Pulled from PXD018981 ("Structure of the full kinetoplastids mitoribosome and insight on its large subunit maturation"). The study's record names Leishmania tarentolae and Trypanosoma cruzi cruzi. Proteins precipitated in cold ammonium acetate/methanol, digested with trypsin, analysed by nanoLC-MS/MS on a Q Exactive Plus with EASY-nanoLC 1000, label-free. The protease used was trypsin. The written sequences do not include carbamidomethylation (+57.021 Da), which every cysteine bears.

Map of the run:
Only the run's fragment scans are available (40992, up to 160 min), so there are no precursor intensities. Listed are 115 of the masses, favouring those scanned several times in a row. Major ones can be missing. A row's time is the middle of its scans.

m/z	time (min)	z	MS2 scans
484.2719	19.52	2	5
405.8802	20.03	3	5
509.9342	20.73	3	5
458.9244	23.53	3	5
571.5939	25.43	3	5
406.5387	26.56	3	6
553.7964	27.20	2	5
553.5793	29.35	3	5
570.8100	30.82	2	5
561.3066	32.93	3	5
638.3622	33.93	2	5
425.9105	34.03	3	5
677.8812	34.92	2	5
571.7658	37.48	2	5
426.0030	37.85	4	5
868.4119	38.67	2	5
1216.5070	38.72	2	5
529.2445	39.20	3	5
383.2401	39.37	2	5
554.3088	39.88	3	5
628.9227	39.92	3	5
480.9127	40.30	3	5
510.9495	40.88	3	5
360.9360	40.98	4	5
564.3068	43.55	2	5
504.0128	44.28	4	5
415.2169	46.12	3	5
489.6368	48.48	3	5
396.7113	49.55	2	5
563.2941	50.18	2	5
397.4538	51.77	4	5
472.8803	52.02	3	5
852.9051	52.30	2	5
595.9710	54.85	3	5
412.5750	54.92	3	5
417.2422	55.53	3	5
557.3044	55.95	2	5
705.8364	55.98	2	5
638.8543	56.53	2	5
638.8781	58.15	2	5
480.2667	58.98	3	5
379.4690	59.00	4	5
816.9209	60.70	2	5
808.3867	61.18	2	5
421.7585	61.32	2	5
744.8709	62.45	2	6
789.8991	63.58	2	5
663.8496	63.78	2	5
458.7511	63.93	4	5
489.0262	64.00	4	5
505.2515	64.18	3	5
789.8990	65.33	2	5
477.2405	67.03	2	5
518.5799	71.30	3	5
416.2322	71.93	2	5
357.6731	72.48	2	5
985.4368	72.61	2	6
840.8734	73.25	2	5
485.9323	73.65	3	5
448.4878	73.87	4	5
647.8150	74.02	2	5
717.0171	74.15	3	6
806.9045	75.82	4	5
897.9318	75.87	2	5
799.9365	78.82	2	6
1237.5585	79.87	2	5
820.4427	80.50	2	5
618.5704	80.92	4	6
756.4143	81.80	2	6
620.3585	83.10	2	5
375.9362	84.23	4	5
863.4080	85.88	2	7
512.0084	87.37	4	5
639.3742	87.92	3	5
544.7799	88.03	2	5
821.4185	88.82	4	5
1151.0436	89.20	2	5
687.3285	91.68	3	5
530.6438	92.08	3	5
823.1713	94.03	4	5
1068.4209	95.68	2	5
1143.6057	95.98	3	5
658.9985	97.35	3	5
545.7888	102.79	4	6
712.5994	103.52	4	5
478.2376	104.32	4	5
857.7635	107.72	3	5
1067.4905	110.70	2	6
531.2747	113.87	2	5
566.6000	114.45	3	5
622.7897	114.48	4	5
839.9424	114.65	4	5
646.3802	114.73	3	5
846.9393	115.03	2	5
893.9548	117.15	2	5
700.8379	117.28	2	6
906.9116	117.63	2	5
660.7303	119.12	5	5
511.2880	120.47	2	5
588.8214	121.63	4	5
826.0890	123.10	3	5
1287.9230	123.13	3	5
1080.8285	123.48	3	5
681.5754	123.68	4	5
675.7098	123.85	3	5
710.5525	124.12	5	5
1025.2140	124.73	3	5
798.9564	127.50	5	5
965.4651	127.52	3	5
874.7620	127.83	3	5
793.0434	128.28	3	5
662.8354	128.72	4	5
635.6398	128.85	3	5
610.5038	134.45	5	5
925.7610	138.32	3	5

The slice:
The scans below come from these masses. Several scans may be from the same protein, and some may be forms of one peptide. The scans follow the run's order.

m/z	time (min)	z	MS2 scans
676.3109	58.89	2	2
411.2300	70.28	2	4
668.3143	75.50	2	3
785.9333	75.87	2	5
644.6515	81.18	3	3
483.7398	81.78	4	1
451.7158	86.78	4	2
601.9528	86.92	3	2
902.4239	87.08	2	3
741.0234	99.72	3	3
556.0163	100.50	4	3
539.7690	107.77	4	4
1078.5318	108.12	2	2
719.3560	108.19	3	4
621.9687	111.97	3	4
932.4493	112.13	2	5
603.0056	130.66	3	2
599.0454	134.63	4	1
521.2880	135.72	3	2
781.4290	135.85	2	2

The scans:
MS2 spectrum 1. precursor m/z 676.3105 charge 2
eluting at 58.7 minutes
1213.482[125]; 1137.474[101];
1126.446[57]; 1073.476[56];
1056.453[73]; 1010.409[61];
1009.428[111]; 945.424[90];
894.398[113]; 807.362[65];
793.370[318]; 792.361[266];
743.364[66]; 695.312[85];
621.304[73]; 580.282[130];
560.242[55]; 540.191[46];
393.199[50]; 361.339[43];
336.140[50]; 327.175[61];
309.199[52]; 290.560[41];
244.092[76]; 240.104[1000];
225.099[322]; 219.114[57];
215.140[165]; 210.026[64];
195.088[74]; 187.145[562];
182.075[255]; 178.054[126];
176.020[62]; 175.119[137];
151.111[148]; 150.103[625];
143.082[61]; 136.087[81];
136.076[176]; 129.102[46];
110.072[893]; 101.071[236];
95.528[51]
What each peak is: 175.119 [y1 +R]; 621.304 [y5]; 807.362 [y7 +GE]; 894.398 [y8 +S]; 1009.428 [y9 +D]; 1137.474 [y10 +Q]; 215.140 [b2 +TL]; 945.424 [y9-CH4SO]; 560.242 [y10-H2O++]; 187.145 [a2]; 101.071 [imm Q]
Peptide matches: {"TLQDSGELDM[Oxidation]AR": 0.99}
From: Uncharacterized protein (LtaPh_2409100, A0A640KI98)

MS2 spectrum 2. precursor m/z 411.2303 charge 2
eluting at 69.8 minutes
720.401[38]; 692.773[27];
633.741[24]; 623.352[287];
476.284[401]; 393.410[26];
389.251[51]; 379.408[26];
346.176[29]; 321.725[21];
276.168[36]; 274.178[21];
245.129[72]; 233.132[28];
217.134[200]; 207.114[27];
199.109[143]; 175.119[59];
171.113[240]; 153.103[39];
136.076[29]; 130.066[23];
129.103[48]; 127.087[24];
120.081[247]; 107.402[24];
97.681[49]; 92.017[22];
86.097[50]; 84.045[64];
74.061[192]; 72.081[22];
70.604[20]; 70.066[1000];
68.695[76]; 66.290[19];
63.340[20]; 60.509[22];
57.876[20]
What each peak is: 175.119 [y1 +R]; 276.168 [y2 +T]; 389.251 [y3 +L]; 476.284 [y4 +S]; 623.352 [y5 +F]; 720.401 [y6 +P]; 199.109 [b2 +TP]; 346.176 [b3 +F]; 74.061 [a1]; 171.113 [a2]; 217.134 [internal PF-CO]; 245.129 [internal PF]; 70.066 [imm P]; 86.097 [imm L/I]; 120.081 [imm F]
Peptide matches: {"TPFSLTR": 0.99}
From: Uncharacterized protein (LtaPh_2409100, A0A640KI98)

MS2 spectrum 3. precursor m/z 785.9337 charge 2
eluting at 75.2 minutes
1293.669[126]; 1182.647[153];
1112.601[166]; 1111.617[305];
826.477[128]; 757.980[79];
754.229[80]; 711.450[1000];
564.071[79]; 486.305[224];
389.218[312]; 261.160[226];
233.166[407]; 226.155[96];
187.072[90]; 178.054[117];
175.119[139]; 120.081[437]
What each peak is: 175.119 [y1 +R]; 486.305 [y4 +PIT]; 711.450 [y6 +PK]; 826.477 [y7 +D]; 1111.617 [y10 +GEV]; 1182.647 [y11 +A]; 261.160 [b2 +FL]; 389.218 [b3 +Q]; 1293.669 [y12-NH3]; 233.166 [a2]; 187.072 [internal GE]; 226.155 [internal PK]; 120.081 [imm F]
Peptide matches: {"FLQAGEVDPKPITR": 0.99}
From: Uncharacterized protein (LtaPh_2409100, A0A640KI98)

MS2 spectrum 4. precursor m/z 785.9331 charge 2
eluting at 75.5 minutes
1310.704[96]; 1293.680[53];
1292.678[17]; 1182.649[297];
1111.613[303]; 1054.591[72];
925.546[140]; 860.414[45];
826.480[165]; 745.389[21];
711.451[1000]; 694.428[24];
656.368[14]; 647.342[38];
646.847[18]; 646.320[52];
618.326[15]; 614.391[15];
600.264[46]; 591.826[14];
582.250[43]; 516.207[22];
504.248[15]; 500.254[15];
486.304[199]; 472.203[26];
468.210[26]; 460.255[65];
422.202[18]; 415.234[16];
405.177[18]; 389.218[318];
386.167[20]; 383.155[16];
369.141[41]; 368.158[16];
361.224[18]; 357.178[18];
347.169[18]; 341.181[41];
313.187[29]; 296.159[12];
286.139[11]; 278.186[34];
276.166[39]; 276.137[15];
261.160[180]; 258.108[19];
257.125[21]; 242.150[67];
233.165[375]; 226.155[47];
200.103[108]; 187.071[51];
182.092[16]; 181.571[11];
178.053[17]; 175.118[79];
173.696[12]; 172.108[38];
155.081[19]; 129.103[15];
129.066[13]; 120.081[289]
The same precursor as scan 3 and at about the same time. The peaks in common include scan 3's b2, b3, y1, y4, y6, y7, y10 and y11.
What each peak is: 175.118 [y1 +R]; 276.166 [y2 +T]; 486.304 [y4 +PI]; 711.451 [y6 +PK]; 826.480 [y7 +D]; 925.546 [y8 +V]; 1054.591 [y9 +E]; 1111.613 [y10 +G]; 1182.649 [y11 +A]; 591.826 [y11++]; 1310.704 [y12 +Q]; 261.160 [b2 +FL]; 389.218 [b3 +Q]; 460.255 [b4 +A]; 646.320 [b6 +GE]; 745.389 [b7 +V]; 860.414 [b8 +D]; 694.428 [y6-NH3]; 1293.680 [y12-NH3]; 646.847 [y12-H2O++]; 647.342 [y12-NH3++]; 500.254 [b5-NH3]; 233.165 [a2]; 361.224 [a3]; 618.326 [a6]; 129.066 [internal AG]; 172.108 [internal QA-CO]; 187.071 [internal GE]; 200.103 [internal QA]; 226.155 [internal PK]; 242.150 [internal LQ]; 257.125 [internal QAG]; 258.108 [internal AGE]; 286.139 [internal GEV]; 313.187 [internal LQA]; 341.181 [internal DPK]; 357.178 [internal AGEV]; 386.167 [internal QAGE]; 120.081 [imm F]
Peptide matches: {"FLQAGEVDPKPITR": 0.99}
From: Uncharacterized protein (LtaPh_2409100, A0A640KI98)

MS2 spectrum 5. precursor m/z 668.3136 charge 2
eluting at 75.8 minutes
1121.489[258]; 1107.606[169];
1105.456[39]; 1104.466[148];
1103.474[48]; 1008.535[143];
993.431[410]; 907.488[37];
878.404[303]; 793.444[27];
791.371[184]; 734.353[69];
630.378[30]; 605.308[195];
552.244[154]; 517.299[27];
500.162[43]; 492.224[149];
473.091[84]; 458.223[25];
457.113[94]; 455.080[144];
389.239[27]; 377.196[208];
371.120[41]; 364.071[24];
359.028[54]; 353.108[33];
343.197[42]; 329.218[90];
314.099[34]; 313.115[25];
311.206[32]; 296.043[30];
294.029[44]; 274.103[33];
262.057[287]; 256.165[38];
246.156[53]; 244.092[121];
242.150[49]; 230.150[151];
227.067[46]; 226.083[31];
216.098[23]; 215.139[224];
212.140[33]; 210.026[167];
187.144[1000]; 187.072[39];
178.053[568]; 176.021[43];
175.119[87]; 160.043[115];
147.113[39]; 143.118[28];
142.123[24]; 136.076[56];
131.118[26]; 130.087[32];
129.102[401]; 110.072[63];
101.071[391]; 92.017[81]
Against scan 1, this peptide measures about 15.99 Da lighter. The peaks in common include scan 1's b2 and y1. Moved by the same mass: scan 1's y5 to 605.308, y7 to 791.371, y8 to 878.404, y9 to 993.431, y10 to 1121.489.
What each peak is: 175.119 [y1 +R]; 246.156 [y2 +A]; 377.196 [y3 +M]; 492.224 [y4 +D]; 605.308 [y5 +L]; 734.353 [y6 +E]; 791.371 [y7 +G]; 878.404 [y8 +S]; 993.431 [y9 +D]; 1121.489 [y10 +Q]; 215.139 [b2 +TL]; 343.197 [b3 +Q]; 458.223 [b4 +D]; 1103.474 [y10-H2O]; 1104.466 [y10-NH3]; 552.244 [y10-H2O++]; 187.144 [a2]; 187.072 [internal GE]; 216.098 [internal QD-CO]; 242.150 [internal LQ]; 244.092 [internal QD]; 274.103 [internal SGE]; 101.071 [imm Q]
Peptide matches: {"TLQDSGELDMAR": 0.99}
From: Uncharacterized protein (LtaPh_2409100, A0A640KI98)

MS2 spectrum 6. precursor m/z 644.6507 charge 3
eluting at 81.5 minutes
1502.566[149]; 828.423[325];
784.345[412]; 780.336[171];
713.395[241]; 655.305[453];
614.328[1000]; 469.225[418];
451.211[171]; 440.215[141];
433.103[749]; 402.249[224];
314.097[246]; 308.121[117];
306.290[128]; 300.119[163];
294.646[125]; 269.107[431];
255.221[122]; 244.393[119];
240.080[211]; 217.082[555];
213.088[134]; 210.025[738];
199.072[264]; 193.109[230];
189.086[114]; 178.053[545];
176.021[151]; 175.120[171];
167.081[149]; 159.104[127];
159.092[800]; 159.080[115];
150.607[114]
What each peak is: 175.120 [y1 +R]; 402.249 [y3 +LN]; 614.328 [y5 +PD]; 713.395 [y6 +V]; 828.423 [y7 +D]; 780.336 [b6]; 440.215 [internal DPNL]
Peptide matches: {"KHFDHDPNLDVPDLNR": 0.90}
From: Uncharacterized protein (LtaPh_2409100, A0A640KI98)

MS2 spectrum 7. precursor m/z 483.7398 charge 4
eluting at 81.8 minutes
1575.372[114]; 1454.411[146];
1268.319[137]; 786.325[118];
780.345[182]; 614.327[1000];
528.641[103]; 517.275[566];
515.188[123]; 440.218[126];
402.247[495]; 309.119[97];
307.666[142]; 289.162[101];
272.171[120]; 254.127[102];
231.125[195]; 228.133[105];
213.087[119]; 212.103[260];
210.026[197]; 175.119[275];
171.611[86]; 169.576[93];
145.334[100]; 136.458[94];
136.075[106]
The same neutral mass as scan 6, at another charge and at about the same time. Shared peaks include scan 6's b6, y1, y3 and y5.
What each peak is: 175.119 [y1 +R]; 289.162 [y2 +N]; 402.247 [y3 +L]; 517.275 [y4 +D]; 614.327 [y5 +P]; 307.666 [y5++]; 780.345 [b6]; 212.103 [internal PN]; 213.087 [internal DP]; 228.133 [internal NL]; 440.218 [internal DPNL]; 515.188 [internal FDHD]
Peptide matches: {"KHFDHDPNLDVPDLNR": 0.90}
From: Uncharacterized protein (LtaPh_2409100, A0A640KI98)

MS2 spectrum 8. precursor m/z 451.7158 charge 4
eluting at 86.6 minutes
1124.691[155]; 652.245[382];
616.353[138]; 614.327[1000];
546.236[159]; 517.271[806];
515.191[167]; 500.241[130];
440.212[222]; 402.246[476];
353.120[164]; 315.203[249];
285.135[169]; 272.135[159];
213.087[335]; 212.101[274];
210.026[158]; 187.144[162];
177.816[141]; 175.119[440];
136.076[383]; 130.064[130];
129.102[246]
Relative to scan 7, this peptide measures about 128.10 Da lighter. Recurring here: that scan's y1, y3, y4 and y5. Shifted by that mass: that scan's b6 to 652.245 (b5 here).
What each peak is: 175.119 [y1 +R]; 402.246 [y3 +LN]; 517.271 [y4 +D]; 614.327 [y5 +P]; 285.135 [b2 +HF]; 652.245 [b5 +DHD]; 546.236 [b9++]; 272.135 [y2-NH3]; 500.241 [y4-NH3]; 212.101 [internal PN]; 213.087 [internal DP]; 440.212 [internal DPNL]; 515.191 [internal FDHD]
Peptide matches: {"HFDHDPNLDVPDLNR": 0.99}
From: Uncharacterized protein (LtaPh_2409100, A0A640KI98)

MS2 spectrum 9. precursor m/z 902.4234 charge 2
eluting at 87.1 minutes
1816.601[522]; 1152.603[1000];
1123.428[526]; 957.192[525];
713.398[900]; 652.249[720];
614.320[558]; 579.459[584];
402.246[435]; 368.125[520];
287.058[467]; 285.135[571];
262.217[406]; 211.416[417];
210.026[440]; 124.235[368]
The same neutral mass as scan 8, at another charge and at about the same time. The peaks in common include scan 8's b2, b5 and y3.
What each peak is: 402.246 [y3 +LNR]; 713.398 [y6 +VPD]; 1152.603 [y10]; 285.135 [b2 +HF]; 652.249 [b5 +DHD]
Peptide matches: {"HFDHDPNLDVPDLNR": 0.90}
From: Uncharacterized protein (LtaPh_2409100, A0A640KI98)

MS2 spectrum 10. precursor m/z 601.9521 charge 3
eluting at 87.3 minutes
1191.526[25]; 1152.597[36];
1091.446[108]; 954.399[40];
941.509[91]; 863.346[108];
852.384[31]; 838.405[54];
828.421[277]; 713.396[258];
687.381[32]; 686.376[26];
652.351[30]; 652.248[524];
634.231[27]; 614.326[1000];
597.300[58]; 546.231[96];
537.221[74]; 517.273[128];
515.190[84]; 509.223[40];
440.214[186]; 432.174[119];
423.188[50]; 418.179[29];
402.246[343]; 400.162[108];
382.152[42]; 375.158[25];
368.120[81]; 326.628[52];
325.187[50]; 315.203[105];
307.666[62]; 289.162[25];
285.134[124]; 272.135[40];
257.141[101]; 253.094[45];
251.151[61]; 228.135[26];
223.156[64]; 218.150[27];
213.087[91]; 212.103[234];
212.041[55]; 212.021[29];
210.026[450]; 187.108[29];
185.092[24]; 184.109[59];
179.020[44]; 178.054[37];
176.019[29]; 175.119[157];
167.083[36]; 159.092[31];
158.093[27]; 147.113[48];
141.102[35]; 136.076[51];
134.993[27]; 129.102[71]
Same neutral mass as scan 8, in a different charge state. Shared peaks include scan 8's b2, b5, b9++, y1, y3, y4 and y5.
What each peak is: 175.119 [y1 +R]; 289.162 [y2 +N]; 402.246 [y3 +L]; 517.273 [y4 +D]; 614.326 [y5 +P]; 307.666 [y5++]; 713.396 [y6 +V]; 828.421 [y7 +D]; 941.509 [y8 +L]; 1152.597 [y10 +PN]; 285.134 [b2 +HF]; 400.162 [b3 +D]; 537.221 [b4 +H]; 652.248 [b5 +D]; 326.628 [b5++]; 375.158 [b6++ +P]; 863.346 [b7 +N]; 432.174 [b7++]; 1091.446 [b9 +LD]; 546.231 [b9++]; 158.093 [y1-NH3]; 272.135 [y2-NH3]; 597.300 [y5-NH3]; 382.152 [b3-H2O]; 634.231 [b5-H2O]; 257.141 [a2]; 509.223 [a4]; 184.109 [internal PN-CO]; 185.092 [internal DP-CO]; 212.103 [internal PN]; 213.087 [internal DP]; 228.135 [internal NL]; 253.094 [internal DH]; 325.187 [internal PNL]; 368.120 [internal DHD]; 440.214 [internal DPNL]; 515.190 [internal FDHD]
Peptide matches: {"HFDHDPNLDVPDLNR": 0.99}
From: Uncharacterized protein (LtaPh_2409100, A0A640KI98)

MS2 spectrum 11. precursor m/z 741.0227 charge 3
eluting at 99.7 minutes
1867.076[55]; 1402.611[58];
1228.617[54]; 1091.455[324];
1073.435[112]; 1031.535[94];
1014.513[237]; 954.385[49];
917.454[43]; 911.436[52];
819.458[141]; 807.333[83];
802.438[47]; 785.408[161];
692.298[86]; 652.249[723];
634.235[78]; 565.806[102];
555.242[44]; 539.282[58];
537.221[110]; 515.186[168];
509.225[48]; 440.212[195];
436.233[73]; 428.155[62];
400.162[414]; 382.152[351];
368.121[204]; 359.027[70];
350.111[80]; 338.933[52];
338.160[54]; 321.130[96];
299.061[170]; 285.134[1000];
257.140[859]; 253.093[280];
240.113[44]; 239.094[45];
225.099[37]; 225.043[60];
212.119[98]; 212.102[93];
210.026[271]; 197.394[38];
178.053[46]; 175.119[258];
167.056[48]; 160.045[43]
Compared with scan 10, the neutral mass is about 417.21 Da heavier. Recurring here: that scan's b2, b3, b4, b5, b9 and y1. Moved by the same mass: scan 10's y3 to 819.458 (y6 here), y5 to 1031.535 (y8 here).
What each peak is: 175.119 [y1 +R]; 436.233 [y3 +FN]; 819.458 [y6 +LNR]; 1031.535 [y8 +PD]; 565.806 [y9++ +V]; 785.408 [y13++]; 285.134 [b2 +HF]; 400.162 [b3 +D]; 537.221 [b4 +H]; 652.249 [b5 +D]; 1091.455 [b9]; 1402.611 [b12 +VPD]; 802.438 [y6-NH3]; 917.454 [y7-NH3]; 1014.513 [y8-NH3]; 1228.617 [y10-NH3]; 382.152 [b3-H2O]; 634.235 [b5-H2O]; 1073.435 [b9-H2O]; 257.140 [a2]; 509.225 [a4]; 212.102 [internal PN]; 225.099 [internal DH-CO]; 253.093 [internal DH]; 368.121 [internal DHD]; 440.212 [internal DPNL]; 515.186 [internal FDHD]; 539.282 [internal PNLDV]
Peptide matches: {"HFDHDPNLDVPDLNRFNR": 0.99}
From: Uncharacterized protein (LtaPh_2409100, A0A640KI98)

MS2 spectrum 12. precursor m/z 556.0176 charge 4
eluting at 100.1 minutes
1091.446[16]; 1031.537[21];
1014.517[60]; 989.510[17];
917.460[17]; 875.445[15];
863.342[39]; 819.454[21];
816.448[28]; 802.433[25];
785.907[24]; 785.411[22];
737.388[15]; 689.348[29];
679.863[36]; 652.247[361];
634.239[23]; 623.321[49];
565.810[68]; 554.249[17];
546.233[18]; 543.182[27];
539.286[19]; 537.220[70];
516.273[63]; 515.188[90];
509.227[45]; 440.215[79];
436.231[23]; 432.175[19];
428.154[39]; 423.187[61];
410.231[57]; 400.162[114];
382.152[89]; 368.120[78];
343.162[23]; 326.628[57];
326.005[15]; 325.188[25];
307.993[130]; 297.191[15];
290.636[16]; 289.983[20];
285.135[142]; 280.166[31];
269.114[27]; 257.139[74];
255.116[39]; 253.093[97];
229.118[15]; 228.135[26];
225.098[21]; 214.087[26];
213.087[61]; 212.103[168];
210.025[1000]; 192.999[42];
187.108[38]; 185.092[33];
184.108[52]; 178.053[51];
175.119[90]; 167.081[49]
The same neutral mass as scan 11, at another charge and at about the same time. Recurring here: scan 11's b5, b9, y1, y3, y6, y8, y9++ and y13++.
What each peak is: 175.119 [y1 +R]; 436.231 [y3 +FN]; 819.454 [y6 +LNR]; 410.231 [y6++]; 1031.537 [y8 +PD]; 516.273 [y8++]; 565.810 [y9++ +V]; 623.321 [y10++ +D]; 679.863 [y11++ +L]; 785.411 [y13++ +PN]; 285.135 [b2 +HF]; 400.162 [b3 +D]; 537.220 [b4 +H]; 269.114 [b4++]; 652.247 [b5 +D]; 326.628 [b5++]; 863.342 [b7 +PN]; 432.175 [b7++]; 1091.446 [b9 +LD]; 546.233 [b9++]; 689.348 [y5-NH3]; 802.433 [y6-NH3]; 917.460 [y7-NH3]; 1014.517 [y8-NH3]; 382.152 [b3-H2O]; 634.239 [b5-H2O]; 257.139 [a2]; 509.227 [a4]; 325.188 [internal PNL]; 343.162 [internal NLD]; 368.120 [internal DHD]; 440.215 [internal DPNL]; 515.188 [internal FDHD]; 539.286 [internal PNLDV]; 785.907 [y13++ 13C]
Peptide matches: {"HFDHDPNLDVPDLNRFNR": 0.99}
From: Uncharacterized protein (LtaPh_2409100, A0A640KI98)

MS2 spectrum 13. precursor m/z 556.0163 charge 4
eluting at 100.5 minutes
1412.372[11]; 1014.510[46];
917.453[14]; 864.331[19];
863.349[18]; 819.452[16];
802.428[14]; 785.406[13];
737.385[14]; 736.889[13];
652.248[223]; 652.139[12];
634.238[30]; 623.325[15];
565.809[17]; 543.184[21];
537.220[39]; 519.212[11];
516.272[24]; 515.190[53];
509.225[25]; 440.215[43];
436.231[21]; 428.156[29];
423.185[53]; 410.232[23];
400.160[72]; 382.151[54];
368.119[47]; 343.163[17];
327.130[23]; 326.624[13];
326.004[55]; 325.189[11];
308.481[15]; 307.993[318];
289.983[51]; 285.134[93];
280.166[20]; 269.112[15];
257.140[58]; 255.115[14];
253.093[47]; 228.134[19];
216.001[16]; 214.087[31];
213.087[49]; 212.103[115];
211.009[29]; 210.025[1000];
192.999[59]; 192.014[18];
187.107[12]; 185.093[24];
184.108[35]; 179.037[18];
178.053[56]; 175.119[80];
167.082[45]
The same precursor as scan 12 and at about the same time. Shared peaks include scan 12's y1, y3, y6, y6++, y8++, y9++, y10++ and y13++.
What each peak is: 175.119 [y1 +R]; 436.231 [y3 +FN]; 819.452 [y6 +LNR]; 410.232 [y6++]; 516.272 [y8++ +PD]; 565.809 [y9++ +V]; 623.325 [y10++ +D]; 736.889 [y12++ +NL]; 785.406 [y13++ +P]; 285.134 [b2 +HF]; 400.160 [b3 +D]; 537.220 [b4 +H]; 269.112 [b4++]; 652.248 [b5 +D]; 326.624 [b5++]; 863.349 [b7 +PN]; 802.428 [y6-NH3]; 917.453 [y7-NH3]; 1014.510 [y8-NH3]; 382.151 [b3-H2O]; 519.212 [b4-H2O]; 634.238 [b5-H2O]; 257.140 [a2]; 509.225 [a4]; 325.189 [internal PNL]; 327.130 [internal DPN]; 343.163 [internal NLD]; 368.119 [internal DHD]; 440.215 [internal DPNL]; 515.190 [internal FDHD]; 737.385 [y12++ 13C]
Peptide matches: {"HFDHDPNLDVPDLNRFNR": 0.99}
From: Uncharacterized protein (LtaPh_2409100, A0A640KI98)

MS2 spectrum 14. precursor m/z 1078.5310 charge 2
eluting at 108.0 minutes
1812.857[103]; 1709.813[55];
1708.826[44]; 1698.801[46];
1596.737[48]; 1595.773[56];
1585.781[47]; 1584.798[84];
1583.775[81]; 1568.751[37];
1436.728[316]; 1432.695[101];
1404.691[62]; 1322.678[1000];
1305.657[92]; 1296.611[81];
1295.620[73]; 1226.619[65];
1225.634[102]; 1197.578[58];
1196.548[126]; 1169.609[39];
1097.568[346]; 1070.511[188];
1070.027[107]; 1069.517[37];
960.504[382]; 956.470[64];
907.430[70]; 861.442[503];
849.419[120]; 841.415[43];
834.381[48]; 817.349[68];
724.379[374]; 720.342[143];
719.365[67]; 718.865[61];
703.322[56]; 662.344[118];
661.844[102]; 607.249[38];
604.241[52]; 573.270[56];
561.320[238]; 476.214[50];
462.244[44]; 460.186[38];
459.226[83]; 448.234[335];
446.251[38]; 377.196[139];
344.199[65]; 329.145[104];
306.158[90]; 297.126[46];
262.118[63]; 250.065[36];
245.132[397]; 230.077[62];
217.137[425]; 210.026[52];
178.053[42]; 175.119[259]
What each peak is: 175.119 [y1 +R]; 306.158 [y2 +M]; 377.196 [y3 +A]; 448.234 [y4 +A]; 561.320 [y5 +I]; 724.379 [y6 +Y]; 861.442 [y7 +H]; 960.504 [y8 +V]; 1097.568 [y9 +H]; 1225.634 [y10 +Q]; 1322.678 [y11 +P]; 661.844 [y11++]; 1436.728 [y12 +N]; 718.865 [y12++]; 1583.775 [y13 +F]; 849.419 [y14++ +N]; 1812.857 [y15 +D]; 956.470 [y16++ +V]; 245.132 [b2 +MI]; 344.199 [b3 +V]; 459.226 [b4 +D]; 573.270 [b5 +N]; 720.342 [b6 +F]; 834.381 [b7 +N]; 1196.548 [b10 +PQH]; 1295.620 [b11 +V]; 1708.826 [b14 +HYI]; 1305.657 [y11-NH3]; 817.349 [b7-NH3]; 217.137 [a2]; 1069.517 [parent-H2O++]; 1070.027 [parent-NH3++]; 230.077 [internal DN]; 262.118 [internal NF]; 329.145 [internal VDN]; 462.244 [internal PQHV]; 476.214 [internal VDNF]; 662.344 [y11++ 13C]; 719.365 [y12++ 13C]
Peptide matches: {"MIVDNFNPQHVHYIAAMR": 0.99}
From: Uncharacterized protein (LtaPh_2409100, A0A640KI98)

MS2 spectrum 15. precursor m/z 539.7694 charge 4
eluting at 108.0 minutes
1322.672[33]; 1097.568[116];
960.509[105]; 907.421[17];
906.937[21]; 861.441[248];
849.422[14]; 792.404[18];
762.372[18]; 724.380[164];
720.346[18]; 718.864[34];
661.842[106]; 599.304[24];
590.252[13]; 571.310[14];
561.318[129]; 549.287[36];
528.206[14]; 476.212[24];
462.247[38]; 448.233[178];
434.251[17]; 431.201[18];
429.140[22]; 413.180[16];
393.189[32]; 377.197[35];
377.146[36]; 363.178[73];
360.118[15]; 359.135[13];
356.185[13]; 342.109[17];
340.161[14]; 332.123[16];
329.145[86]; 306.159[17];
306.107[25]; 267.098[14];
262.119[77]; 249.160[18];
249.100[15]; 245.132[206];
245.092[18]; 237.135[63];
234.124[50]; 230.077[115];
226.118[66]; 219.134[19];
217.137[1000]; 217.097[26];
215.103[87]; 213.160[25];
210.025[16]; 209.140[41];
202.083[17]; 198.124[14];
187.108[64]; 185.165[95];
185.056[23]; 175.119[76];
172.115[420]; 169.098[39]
The same neutral mass as scan 14, at another charge and at about the same time. Recurring here: scan 14's y6, y7, y8, y9, y11, y11++, y12++ and y14++.
What each peak is: 175.119 [y1 +R]; 306.159 [y2 +M]; 377.197 [y3 +A]; 448.233 [y4 +A]; 561.318 [y5 +I]; 724.380 [y6 +Y]; 861.441 [y7 +H]; 960.509 [y8 +V]; 1097.568 [y9 +H]; 549.287 [y9++]; 1322.672 [y11 +PQ]; 661.842 [y11++]; 718.864 [y12++ +N]; 792.404 [y13++ +F]; 849.422 [y14++ +N]; 906.937 [y15++ +D]; 245.132 [b2 +MI]; 217.137 [a2]; 185.165 [internal IV-CO]; 187.108 [internal VD-CO]; 198.124 [internal PQ-CO]; 202.083 [internal DN-CO]; 209.140 [internal HV-CO]; 213.160 [internal IV]; 215.103 [internal VD]; 226.118 [internal PQ]; 230.077 [internal DN]; 234.124 [internal NF-CO]; 237.135 [internal HV]; 262.119 [internal NF]; 329.145 [internal VDN]; 340.161 [internal NPQ]; 363.178 [internal PQH]; 377.146 [internal DNF]; 462.247 [internal PQHV]; 476.212 [internal VDNF]; 599.304 [internal PQHVH]; 762.372 [internal PQHVHY]
Peptide matches: {"MIVDNFNPQHVHYIAAMR": 0.99}
From: Uncharacterized protein (LtaPh_2409100, A0A640KI98)

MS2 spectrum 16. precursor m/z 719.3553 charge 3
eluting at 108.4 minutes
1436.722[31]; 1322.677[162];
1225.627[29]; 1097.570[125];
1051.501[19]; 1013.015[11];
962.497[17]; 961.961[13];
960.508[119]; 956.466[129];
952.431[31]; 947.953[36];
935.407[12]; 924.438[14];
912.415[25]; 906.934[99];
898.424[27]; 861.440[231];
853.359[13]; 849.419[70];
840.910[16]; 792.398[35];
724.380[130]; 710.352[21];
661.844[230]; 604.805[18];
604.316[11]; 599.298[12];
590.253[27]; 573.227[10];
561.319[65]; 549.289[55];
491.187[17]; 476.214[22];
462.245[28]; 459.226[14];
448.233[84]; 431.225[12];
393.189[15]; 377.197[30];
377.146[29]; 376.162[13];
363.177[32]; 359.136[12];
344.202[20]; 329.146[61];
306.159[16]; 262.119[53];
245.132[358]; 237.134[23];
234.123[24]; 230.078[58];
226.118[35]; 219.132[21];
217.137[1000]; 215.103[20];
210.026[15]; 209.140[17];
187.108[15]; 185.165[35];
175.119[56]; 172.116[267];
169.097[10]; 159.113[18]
The same neutral mass as scan 14, in a different charge state and at about the same time. Recurring here: that scan's y8, y9, y10, y11, y11++, y12, y14++ and y16++.
What each peak is: 175.119 [y1 +R]; 306.159 [y2 +M]; 377.197 [y3 +A]; 448.233 [y4 +A]; 561.319 [y5 +I]; 724.380 [y6 +Y]; 861.440 [y7 +H]; 431.225 [y7++]; 960.508 [y8 +V]; 1097.570 [y9 +H]; 549.289 [y9++]; 1225.627 [y10 +Q]; 1322.677 [y11 +P]; 661.844 [y11++]; 1436.722 [y12 +N]; 792.398 [y13++ +F]; 849.419 [y14++ +N]; 906.934 [y15++ +D]; 956.466 [y16++ +V]; 1013.015 [y17++ +I]; 245.132 [b2 +MI]; 344.202 [b3 +V]; 459.226 [b4 +D]; 604.805 [y10-NH3++]; 710.352 [y12-NH3++]; 840.910 [y14-NH3++]; 898.424 [y15-NH3++]; 947.953 [y16-NH3++]; 217.137 [a2]; 187.108 [internal VD-CO]; 209.140 [internal HV-CO]; 215.103 [internal VD]; 226.118 [internal PQ]; 230.078 [internal DN]; 234.123 [internal NF-CO]; 237.134 [internal HV]; 262.119 [internal NF]; 329.146 [internal VDN]; 363.177 [internal PQH]; 376.162 [internal NFN]; 377.146 [internal DNF]; 462.245 [internal PQHV]; 476.214 [internal VDNF]; 491.187 [internal DNFN]
Peptide matches: {"MIVDNFNPQHVHYIAAMR": 0.99}
From: Uncharacterized protein (LtaPh_2409100, A0A640KI98)

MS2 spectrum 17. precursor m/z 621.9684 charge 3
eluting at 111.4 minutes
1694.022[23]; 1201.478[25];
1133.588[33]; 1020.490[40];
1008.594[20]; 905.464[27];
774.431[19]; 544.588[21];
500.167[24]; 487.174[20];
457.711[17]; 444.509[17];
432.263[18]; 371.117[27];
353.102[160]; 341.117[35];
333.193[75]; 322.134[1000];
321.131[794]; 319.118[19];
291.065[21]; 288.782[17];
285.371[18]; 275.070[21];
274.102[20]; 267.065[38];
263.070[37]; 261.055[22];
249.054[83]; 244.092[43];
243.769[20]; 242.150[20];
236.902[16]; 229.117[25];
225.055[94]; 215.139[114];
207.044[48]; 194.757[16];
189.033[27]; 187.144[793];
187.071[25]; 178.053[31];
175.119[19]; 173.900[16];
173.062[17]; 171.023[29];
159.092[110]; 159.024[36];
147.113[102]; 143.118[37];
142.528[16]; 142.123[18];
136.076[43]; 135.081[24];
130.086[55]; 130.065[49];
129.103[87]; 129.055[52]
Relative to scan 5, this peptide measures about 528.27 Da heavier. Recurring here: that scan's b2. Shifted by that mass: that scan's y2 to 774.431 (y6 here), y3 to 905.464 (y7 here), y4 to 1020.490 (y8 here), y5 to 1133.588 (y9 here).
What each peak is: 147.113 [y1 +K]; 333.193 [y2 +W]; 432.263 [y3 +V]; 774.431 [y6 +ARD]; 905.464 [y7 +M]; 1020.490 [y8 +D]; 1133.588 [y9 +L]; 215.139 [b2 +TL]; 129.103 [y1-H2O]; 130.086 [y1-NH3]; 187.144 [a2]; 274.102 [internal SGE]; 159.092 [imm W]
Peptide matches: {"TLQDSGELDMARDVWK": 0.99}
From: Uncharacterized protein (LtaPh_2409100, A0A640KI98)

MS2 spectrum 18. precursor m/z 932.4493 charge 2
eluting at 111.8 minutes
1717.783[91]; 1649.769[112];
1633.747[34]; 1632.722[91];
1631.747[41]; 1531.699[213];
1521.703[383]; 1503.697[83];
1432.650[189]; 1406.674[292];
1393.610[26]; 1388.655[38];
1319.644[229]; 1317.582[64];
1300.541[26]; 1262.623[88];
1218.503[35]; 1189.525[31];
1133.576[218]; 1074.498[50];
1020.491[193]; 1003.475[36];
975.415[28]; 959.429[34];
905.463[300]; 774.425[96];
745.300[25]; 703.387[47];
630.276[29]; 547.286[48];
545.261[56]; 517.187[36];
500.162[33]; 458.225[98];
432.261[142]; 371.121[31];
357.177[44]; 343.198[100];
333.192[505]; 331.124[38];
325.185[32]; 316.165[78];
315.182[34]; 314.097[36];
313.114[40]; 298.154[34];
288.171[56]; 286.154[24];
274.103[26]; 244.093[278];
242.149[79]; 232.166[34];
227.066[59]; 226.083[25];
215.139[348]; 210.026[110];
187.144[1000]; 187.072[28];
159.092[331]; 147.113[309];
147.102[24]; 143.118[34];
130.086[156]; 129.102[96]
Same neutral mass as scan 17, at another charge and at about the same time. Shared peaks include that scan's b2, y1, y2, y3, y6, y7, y8 and y9.
What each peak is: 147.113 [y1 +K]; 333.192 [y2 +W]; 432.261 [y3 +V]; 547.286 [y4 +D]; 703.387 [y5 +R]; 774.425 [y6 +A]; 905.463 [y7 +M]; 1020.491 [y8 +D]; 1133.576 [y9 +L]; 1262.623 [y10 +E]; 1319.644 [y11 +G]; 1406.674 [y12 +S]; 1521.703 [y13 +D]; 1649.769 [y14 +Q]; 215.139 [b2 +TL]; 343.198 [b3 +Q]; 458.225 [b4 +D]; 545.261 [b5 +S]; 959.429 [b9]; 1432.650 [b13]; 1531.699 [b14 +V]; 1717.783 [b15 +W]; 129.102 [y1-H2O]; 130.086 [y1-NH3]; 315.182 [y2-H2O]; 316.165 [y2-NH3]; 1003.475 [y8-NH3]; 1388.655 [y12-H2O]; 1503.697 [y13-H2O]; 1631.747 [y14-H2O]; 1632.722 [y14-NH3]; 325.185 [b3-H2O]; 187.144 [a2]; 187.072 [internal GE]; 242.149 [internal LQ]; 244.093 [internal QD]; 274.103 [internal SGE]; 286.154 [internal VW]; 313.114 [internal QDS-H2O]; 331.124 [internal QDS]; 357.177 [internal LQD]; 159.092 [imm W]
Peptide matches: {"TLQDSGELDMARDVWK": 0.99}
From: Uncharacterized protein (LtaPh_2409100, A0A640KI98)

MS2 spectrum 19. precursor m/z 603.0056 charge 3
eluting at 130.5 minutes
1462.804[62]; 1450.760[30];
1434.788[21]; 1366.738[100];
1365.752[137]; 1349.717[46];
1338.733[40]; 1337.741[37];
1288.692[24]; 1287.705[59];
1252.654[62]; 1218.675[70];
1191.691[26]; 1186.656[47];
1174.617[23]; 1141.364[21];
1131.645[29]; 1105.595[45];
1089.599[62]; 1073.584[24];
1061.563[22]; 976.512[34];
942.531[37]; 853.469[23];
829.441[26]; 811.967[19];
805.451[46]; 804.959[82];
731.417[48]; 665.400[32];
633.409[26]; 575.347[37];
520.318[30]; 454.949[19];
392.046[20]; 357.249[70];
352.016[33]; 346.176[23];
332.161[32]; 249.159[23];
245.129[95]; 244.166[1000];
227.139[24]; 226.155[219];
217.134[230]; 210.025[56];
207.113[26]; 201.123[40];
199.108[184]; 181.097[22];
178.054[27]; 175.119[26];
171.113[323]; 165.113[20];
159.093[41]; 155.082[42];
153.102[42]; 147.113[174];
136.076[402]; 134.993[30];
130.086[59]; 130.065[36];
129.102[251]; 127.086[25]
What each peak is: 147.113 [y1 +K]; 244.166 [y2 +P]; 357.249 [y3 +L]; 520.318 [y4 +Y]; 633.409 [y5 +L]; 731.417 [y12++]; 804.959 [y13++ +F]; 853.469 [y14++ +P]; 199.108 [b2 +TP]; 346.176 [b3 +F]; 1174.617 [b10]; 1287.705 [b11 +L]; 1450.760 [b12 +Y]; 129.102 [y1-H2O]; 130.086 [y1-NH3]; 226.155 [y2-H2O]; 227.139 [y2-NH3]; 181.097 [b2-H2O]; 171.113 [a2]; 201.123 [internal SL]; 217.134 [internal PF-CO]; 245.129 [internal PF]; 332.161 [internal PFS]; 136.076 [imm Y]
Peptide matches: {"TPFSLTREELLYLPK": 0.99}
From: Uncharacterized protein (LtaPh_2409100, A0A640KI98)

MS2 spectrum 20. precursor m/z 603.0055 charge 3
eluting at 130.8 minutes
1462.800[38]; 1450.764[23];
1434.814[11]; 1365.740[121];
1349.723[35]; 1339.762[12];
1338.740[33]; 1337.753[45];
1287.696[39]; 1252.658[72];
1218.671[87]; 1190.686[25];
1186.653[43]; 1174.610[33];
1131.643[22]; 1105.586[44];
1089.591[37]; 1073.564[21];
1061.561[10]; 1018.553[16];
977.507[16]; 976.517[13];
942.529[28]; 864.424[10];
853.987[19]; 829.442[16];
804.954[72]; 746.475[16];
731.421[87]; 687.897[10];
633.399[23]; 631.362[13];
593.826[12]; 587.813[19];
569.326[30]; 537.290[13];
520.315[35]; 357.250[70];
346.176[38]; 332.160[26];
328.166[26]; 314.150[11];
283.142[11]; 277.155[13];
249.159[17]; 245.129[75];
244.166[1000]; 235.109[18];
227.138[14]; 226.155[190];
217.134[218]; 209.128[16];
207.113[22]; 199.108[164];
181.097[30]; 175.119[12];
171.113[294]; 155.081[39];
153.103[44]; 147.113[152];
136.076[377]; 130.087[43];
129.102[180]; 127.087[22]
The same precursor as scan 19 and at about the same time. Shared peaks include scan 19's b12, y1, y2, y3, y4, y5, y12++ and y13++.
What each peak is: 147.113 [y1 +K]; 244.166 [y2 +P]; 357.250 [y3 +L]; 520.315 [y4 +Y]; 633.399 [y5 +L]; 746.475 [y6 +L]; 631.362 [y10++]; 687.897 [y11++ +L]; 731.421 [y12++ +S]; 804.954 [y13++ +F]; 569.326 [y14+++ +P]; 199.108 [b2 +TP]; 346.176 [b3 +F]; 1174.610 [b10]; 587.813 [b10++]; 1287.696 [b11 +L]; 1450.764 [b12 +Y]; 129.102 [y1-H2O]; 130.087 [y1-NH3]; 226.155 [y2-H2O]; 227.138 [y2-NH3]; 181.097 [b2-H2O]; 328.166 [b3-H2O]; 171.113 [a2]; 207.113 [internal FS-CO]; 217.134 [internal PF-CO]; 235.109 [internal FS]; 245.129 [internal PF]; 249.159 [internal LY-CO]; 277.155 [internal LY]; 314.150 [internal PFS-H2O]; 332.160 [internal PFS]; 136.076 [imm Y]
Peptide matches: {"TPFSLTREELLYLPK": 0.99}
From: Uncharacterized protein (LtaPh_2409100, A0A640KI98)

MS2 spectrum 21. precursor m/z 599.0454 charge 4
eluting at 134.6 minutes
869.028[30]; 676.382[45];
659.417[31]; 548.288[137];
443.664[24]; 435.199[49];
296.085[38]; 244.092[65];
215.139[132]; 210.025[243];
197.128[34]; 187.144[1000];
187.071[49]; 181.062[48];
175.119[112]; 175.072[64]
What each peak is: 175.119 [y1 +R]; 435.199 [y3 +ME]; 548.288 [y4 +I]; 676.382 [y5 +K]; 215.139 [b2 +TL]; 197.128 [b2-H2O]; 187.144 [a2]; 187.071 [internal GE]; 244.092 [internal QD]
Peptide matches: {"TLQDSGELDMARDVWKIMER": 0.90}
From: Uncharacterized protein (LtaPh_2409100, A0A640KI98)

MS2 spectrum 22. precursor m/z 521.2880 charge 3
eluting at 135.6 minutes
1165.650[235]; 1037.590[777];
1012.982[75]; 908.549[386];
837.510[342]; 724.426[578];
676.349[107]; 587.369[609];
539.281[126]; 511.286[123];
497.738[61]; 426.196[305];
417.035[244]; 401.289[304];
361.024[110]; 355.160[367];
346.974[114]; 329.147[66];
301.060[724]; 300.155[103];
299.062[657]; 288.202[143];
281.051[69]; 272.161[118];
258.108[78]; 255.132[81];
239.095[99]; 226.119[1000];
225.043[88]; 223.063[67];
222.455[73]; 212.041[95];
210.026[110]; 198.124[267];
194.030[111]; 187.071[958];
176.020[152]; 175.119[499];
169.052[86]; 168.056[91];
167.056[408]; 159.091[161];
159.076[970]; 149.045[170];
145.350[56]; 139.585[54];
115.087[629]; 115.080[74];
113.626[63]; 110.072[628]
What each peak is: 175.119 [y1 +R]; 288.202 [y2 +L]; 401.289 [y3 +L]; 587.369 [y4 +W]; 724.426 [y5 +H]; 837.510 [y6 +L]; 908.549 [y7 +A]; 1037.590 [y8 +E]; 1165.650 [y9 +Q]; 187.071 [b2 +DA]; 300.155 [b3 +I]; 159.076 [a2]; 272.161 [a3]; 198.124 [internal PQ-CO]; 226.119 [internal PQ]; 258.108 [internal QE]; 329.147 [internal QEA]; 355.160 [internal PQE]; 426.196 [internal PQEA]; 539.281 [internal PQEAL]; 110.072 [imm H]; 159.091 [imm W]
Peptide matches: {"DAIPQEALHWLLR": 0.99}
From: Uncharacterized protein (LtaPh_2409100, A0A640KI98)

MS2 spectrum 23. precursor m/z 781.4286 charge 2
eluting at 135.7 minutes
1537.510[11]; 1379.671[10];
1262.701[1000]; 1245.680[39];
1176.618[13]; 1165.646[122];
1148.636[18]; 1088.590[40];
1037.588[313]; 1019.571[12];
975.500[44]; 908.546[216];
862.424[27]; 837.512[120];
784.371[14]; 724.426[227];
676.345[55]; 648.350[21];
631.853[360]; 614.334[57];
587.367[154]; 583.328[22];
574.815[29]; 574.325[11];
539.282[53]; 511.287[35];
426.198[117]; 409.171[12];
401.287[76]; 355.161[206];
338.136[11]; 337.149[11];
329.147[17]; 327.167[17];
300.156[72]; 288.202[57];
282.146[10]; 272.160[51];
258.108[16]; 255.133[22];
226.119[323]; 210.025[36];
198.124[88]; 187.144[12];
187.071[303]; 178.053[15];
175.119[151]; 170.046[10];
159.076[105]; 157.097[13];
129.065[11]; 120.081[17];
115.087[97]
The same neutral mass as scan 22, in a different charge state and at about the same time. The peaks in common include that scan's y2, y3, y4, y5, y6, y7, y8 and y9.
What each peak is: 175.119 [y1 +R]; 288.202 [y2 +L]; 401.287 [y3 +L]; 587.367 [y4 +W]; 724.426 [y5 +H]; 837.512 [y6 +L]; 908.546 [y7 +A]; 1037.588 [y8 +E]; 1165.646 [y9 +Q]; 583.328 [y9++]; 1262.701 [y10 +P]; 631.853 [y10++]; 187.071 [b2 +DA]; 300.156 [b3 +I]; 1019.571 [y8-H2O]; 574.325 [y9-H2O++]; 574.815 [y9-NH3++]; 1245.680 [y10-NH3]; 282.146 [b3-H2O]; 159.076 [a2]; 272.160 [a3]; 198.124 [internal PQ-CO]; 226.119 [internal PQ]; 258.108 [internal QE]; 329.147 [internal QEA]; 337.149 [internal PQE-H2O]; 355.161 [internal PQE]; 426.198 [internal PQEA]; 539.282 [internal PQEAL]; 676.345 [internal PQEALH]
Peptide matches: {"DAIPQEALHWLLR": 0.99}
From: Uncharacterized protein (LtaPh_2409100, A0A640KI98)

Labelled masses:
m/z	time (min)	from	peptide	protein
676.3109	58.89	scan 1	TLQDSGELDM[Oxidation]AR	Uncharacterized protein (A0A640KI98)
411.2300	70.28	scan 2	TPFSLTR	Uncharacterized protein (A0A640KI98)
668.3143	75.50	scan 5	TLQDSGELDMAR	Uncharacterized protein (A0A640KI98)
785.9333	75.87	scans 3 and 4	FLQAGEVDPKPITR	Uncharacterized protein (A0A640KI98)
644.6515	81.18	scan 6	KHFDHDPNLDVPDLNR	Uncharacterized protein (A0A640KI98)
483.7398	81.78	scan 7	KHFDHDPNLDVPDLNR	Uncharacterized protein (A0A640KI98)
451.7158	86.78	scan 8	HFDHDPNLDVPDLNR	Uncharacterized protein (A0A640KI98)
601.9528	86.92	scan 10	HFDHDPNLDVPDLNR	Uncharacterized protein (A0A640KI98)
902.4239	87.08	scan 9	HFDHDPNLDVPDLNR	Uncharacterized protein (A0A640KI98)
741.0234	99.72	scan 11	HFDHDPNLDVPDLNRFNR	Uncharacterized protein (A0A640KI98)
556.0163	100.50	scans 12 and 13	HFDHDPNLDVPDLNRFNR	Uncharacterized protein (A0A640KI98)
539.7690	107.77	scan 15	MIVDNFNPQHVHYIAAMR	Uncharacterized protein (A0A640KI98)
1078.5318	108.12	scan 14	MIVDNFNPQHVHYIAAMR	Uncharacterized protein (A0A640KI98)
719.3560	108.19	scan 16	MIVDNFNPQHVHYIAAMR	Uncharacterized protein (A0A640KI98)
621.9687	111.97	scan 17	TLQDSGELDMARDVWK	Uncharacterized protein (A0A640KI98)
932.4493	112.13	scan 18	TLQDSGELDMARDVWK	Uncharacterized protein (A0A640KI98)
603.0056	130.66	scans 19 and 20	TPFSLTREELLYLPK	Uncharacterized protein (A0A640KI98)
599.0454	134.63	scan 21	TLQDSGELDMARDVWKIMER	Uncharacterized protein (A0A640KI98)
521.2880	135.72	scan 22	DAIPQEALHWLLR	Uncharacterized protein (A0A640KI98)
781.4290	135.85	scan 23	DAIPQEALHWLLR	Uncharacterized protein (A0A640KI98)

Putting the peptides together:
- Scans 1, 2, 3, 4, 5, 6, 7, 8, 9, 10, 11, 12, 13, 14, 15, 16, 17, 18, 19, 20, 21, 22 and 23: 11 peptides of Uncharacterized protein (LtaPh_2409100, A0A640KI98). These scans cover residues 152-202, 241-269 and 272-290 of its 811 residues.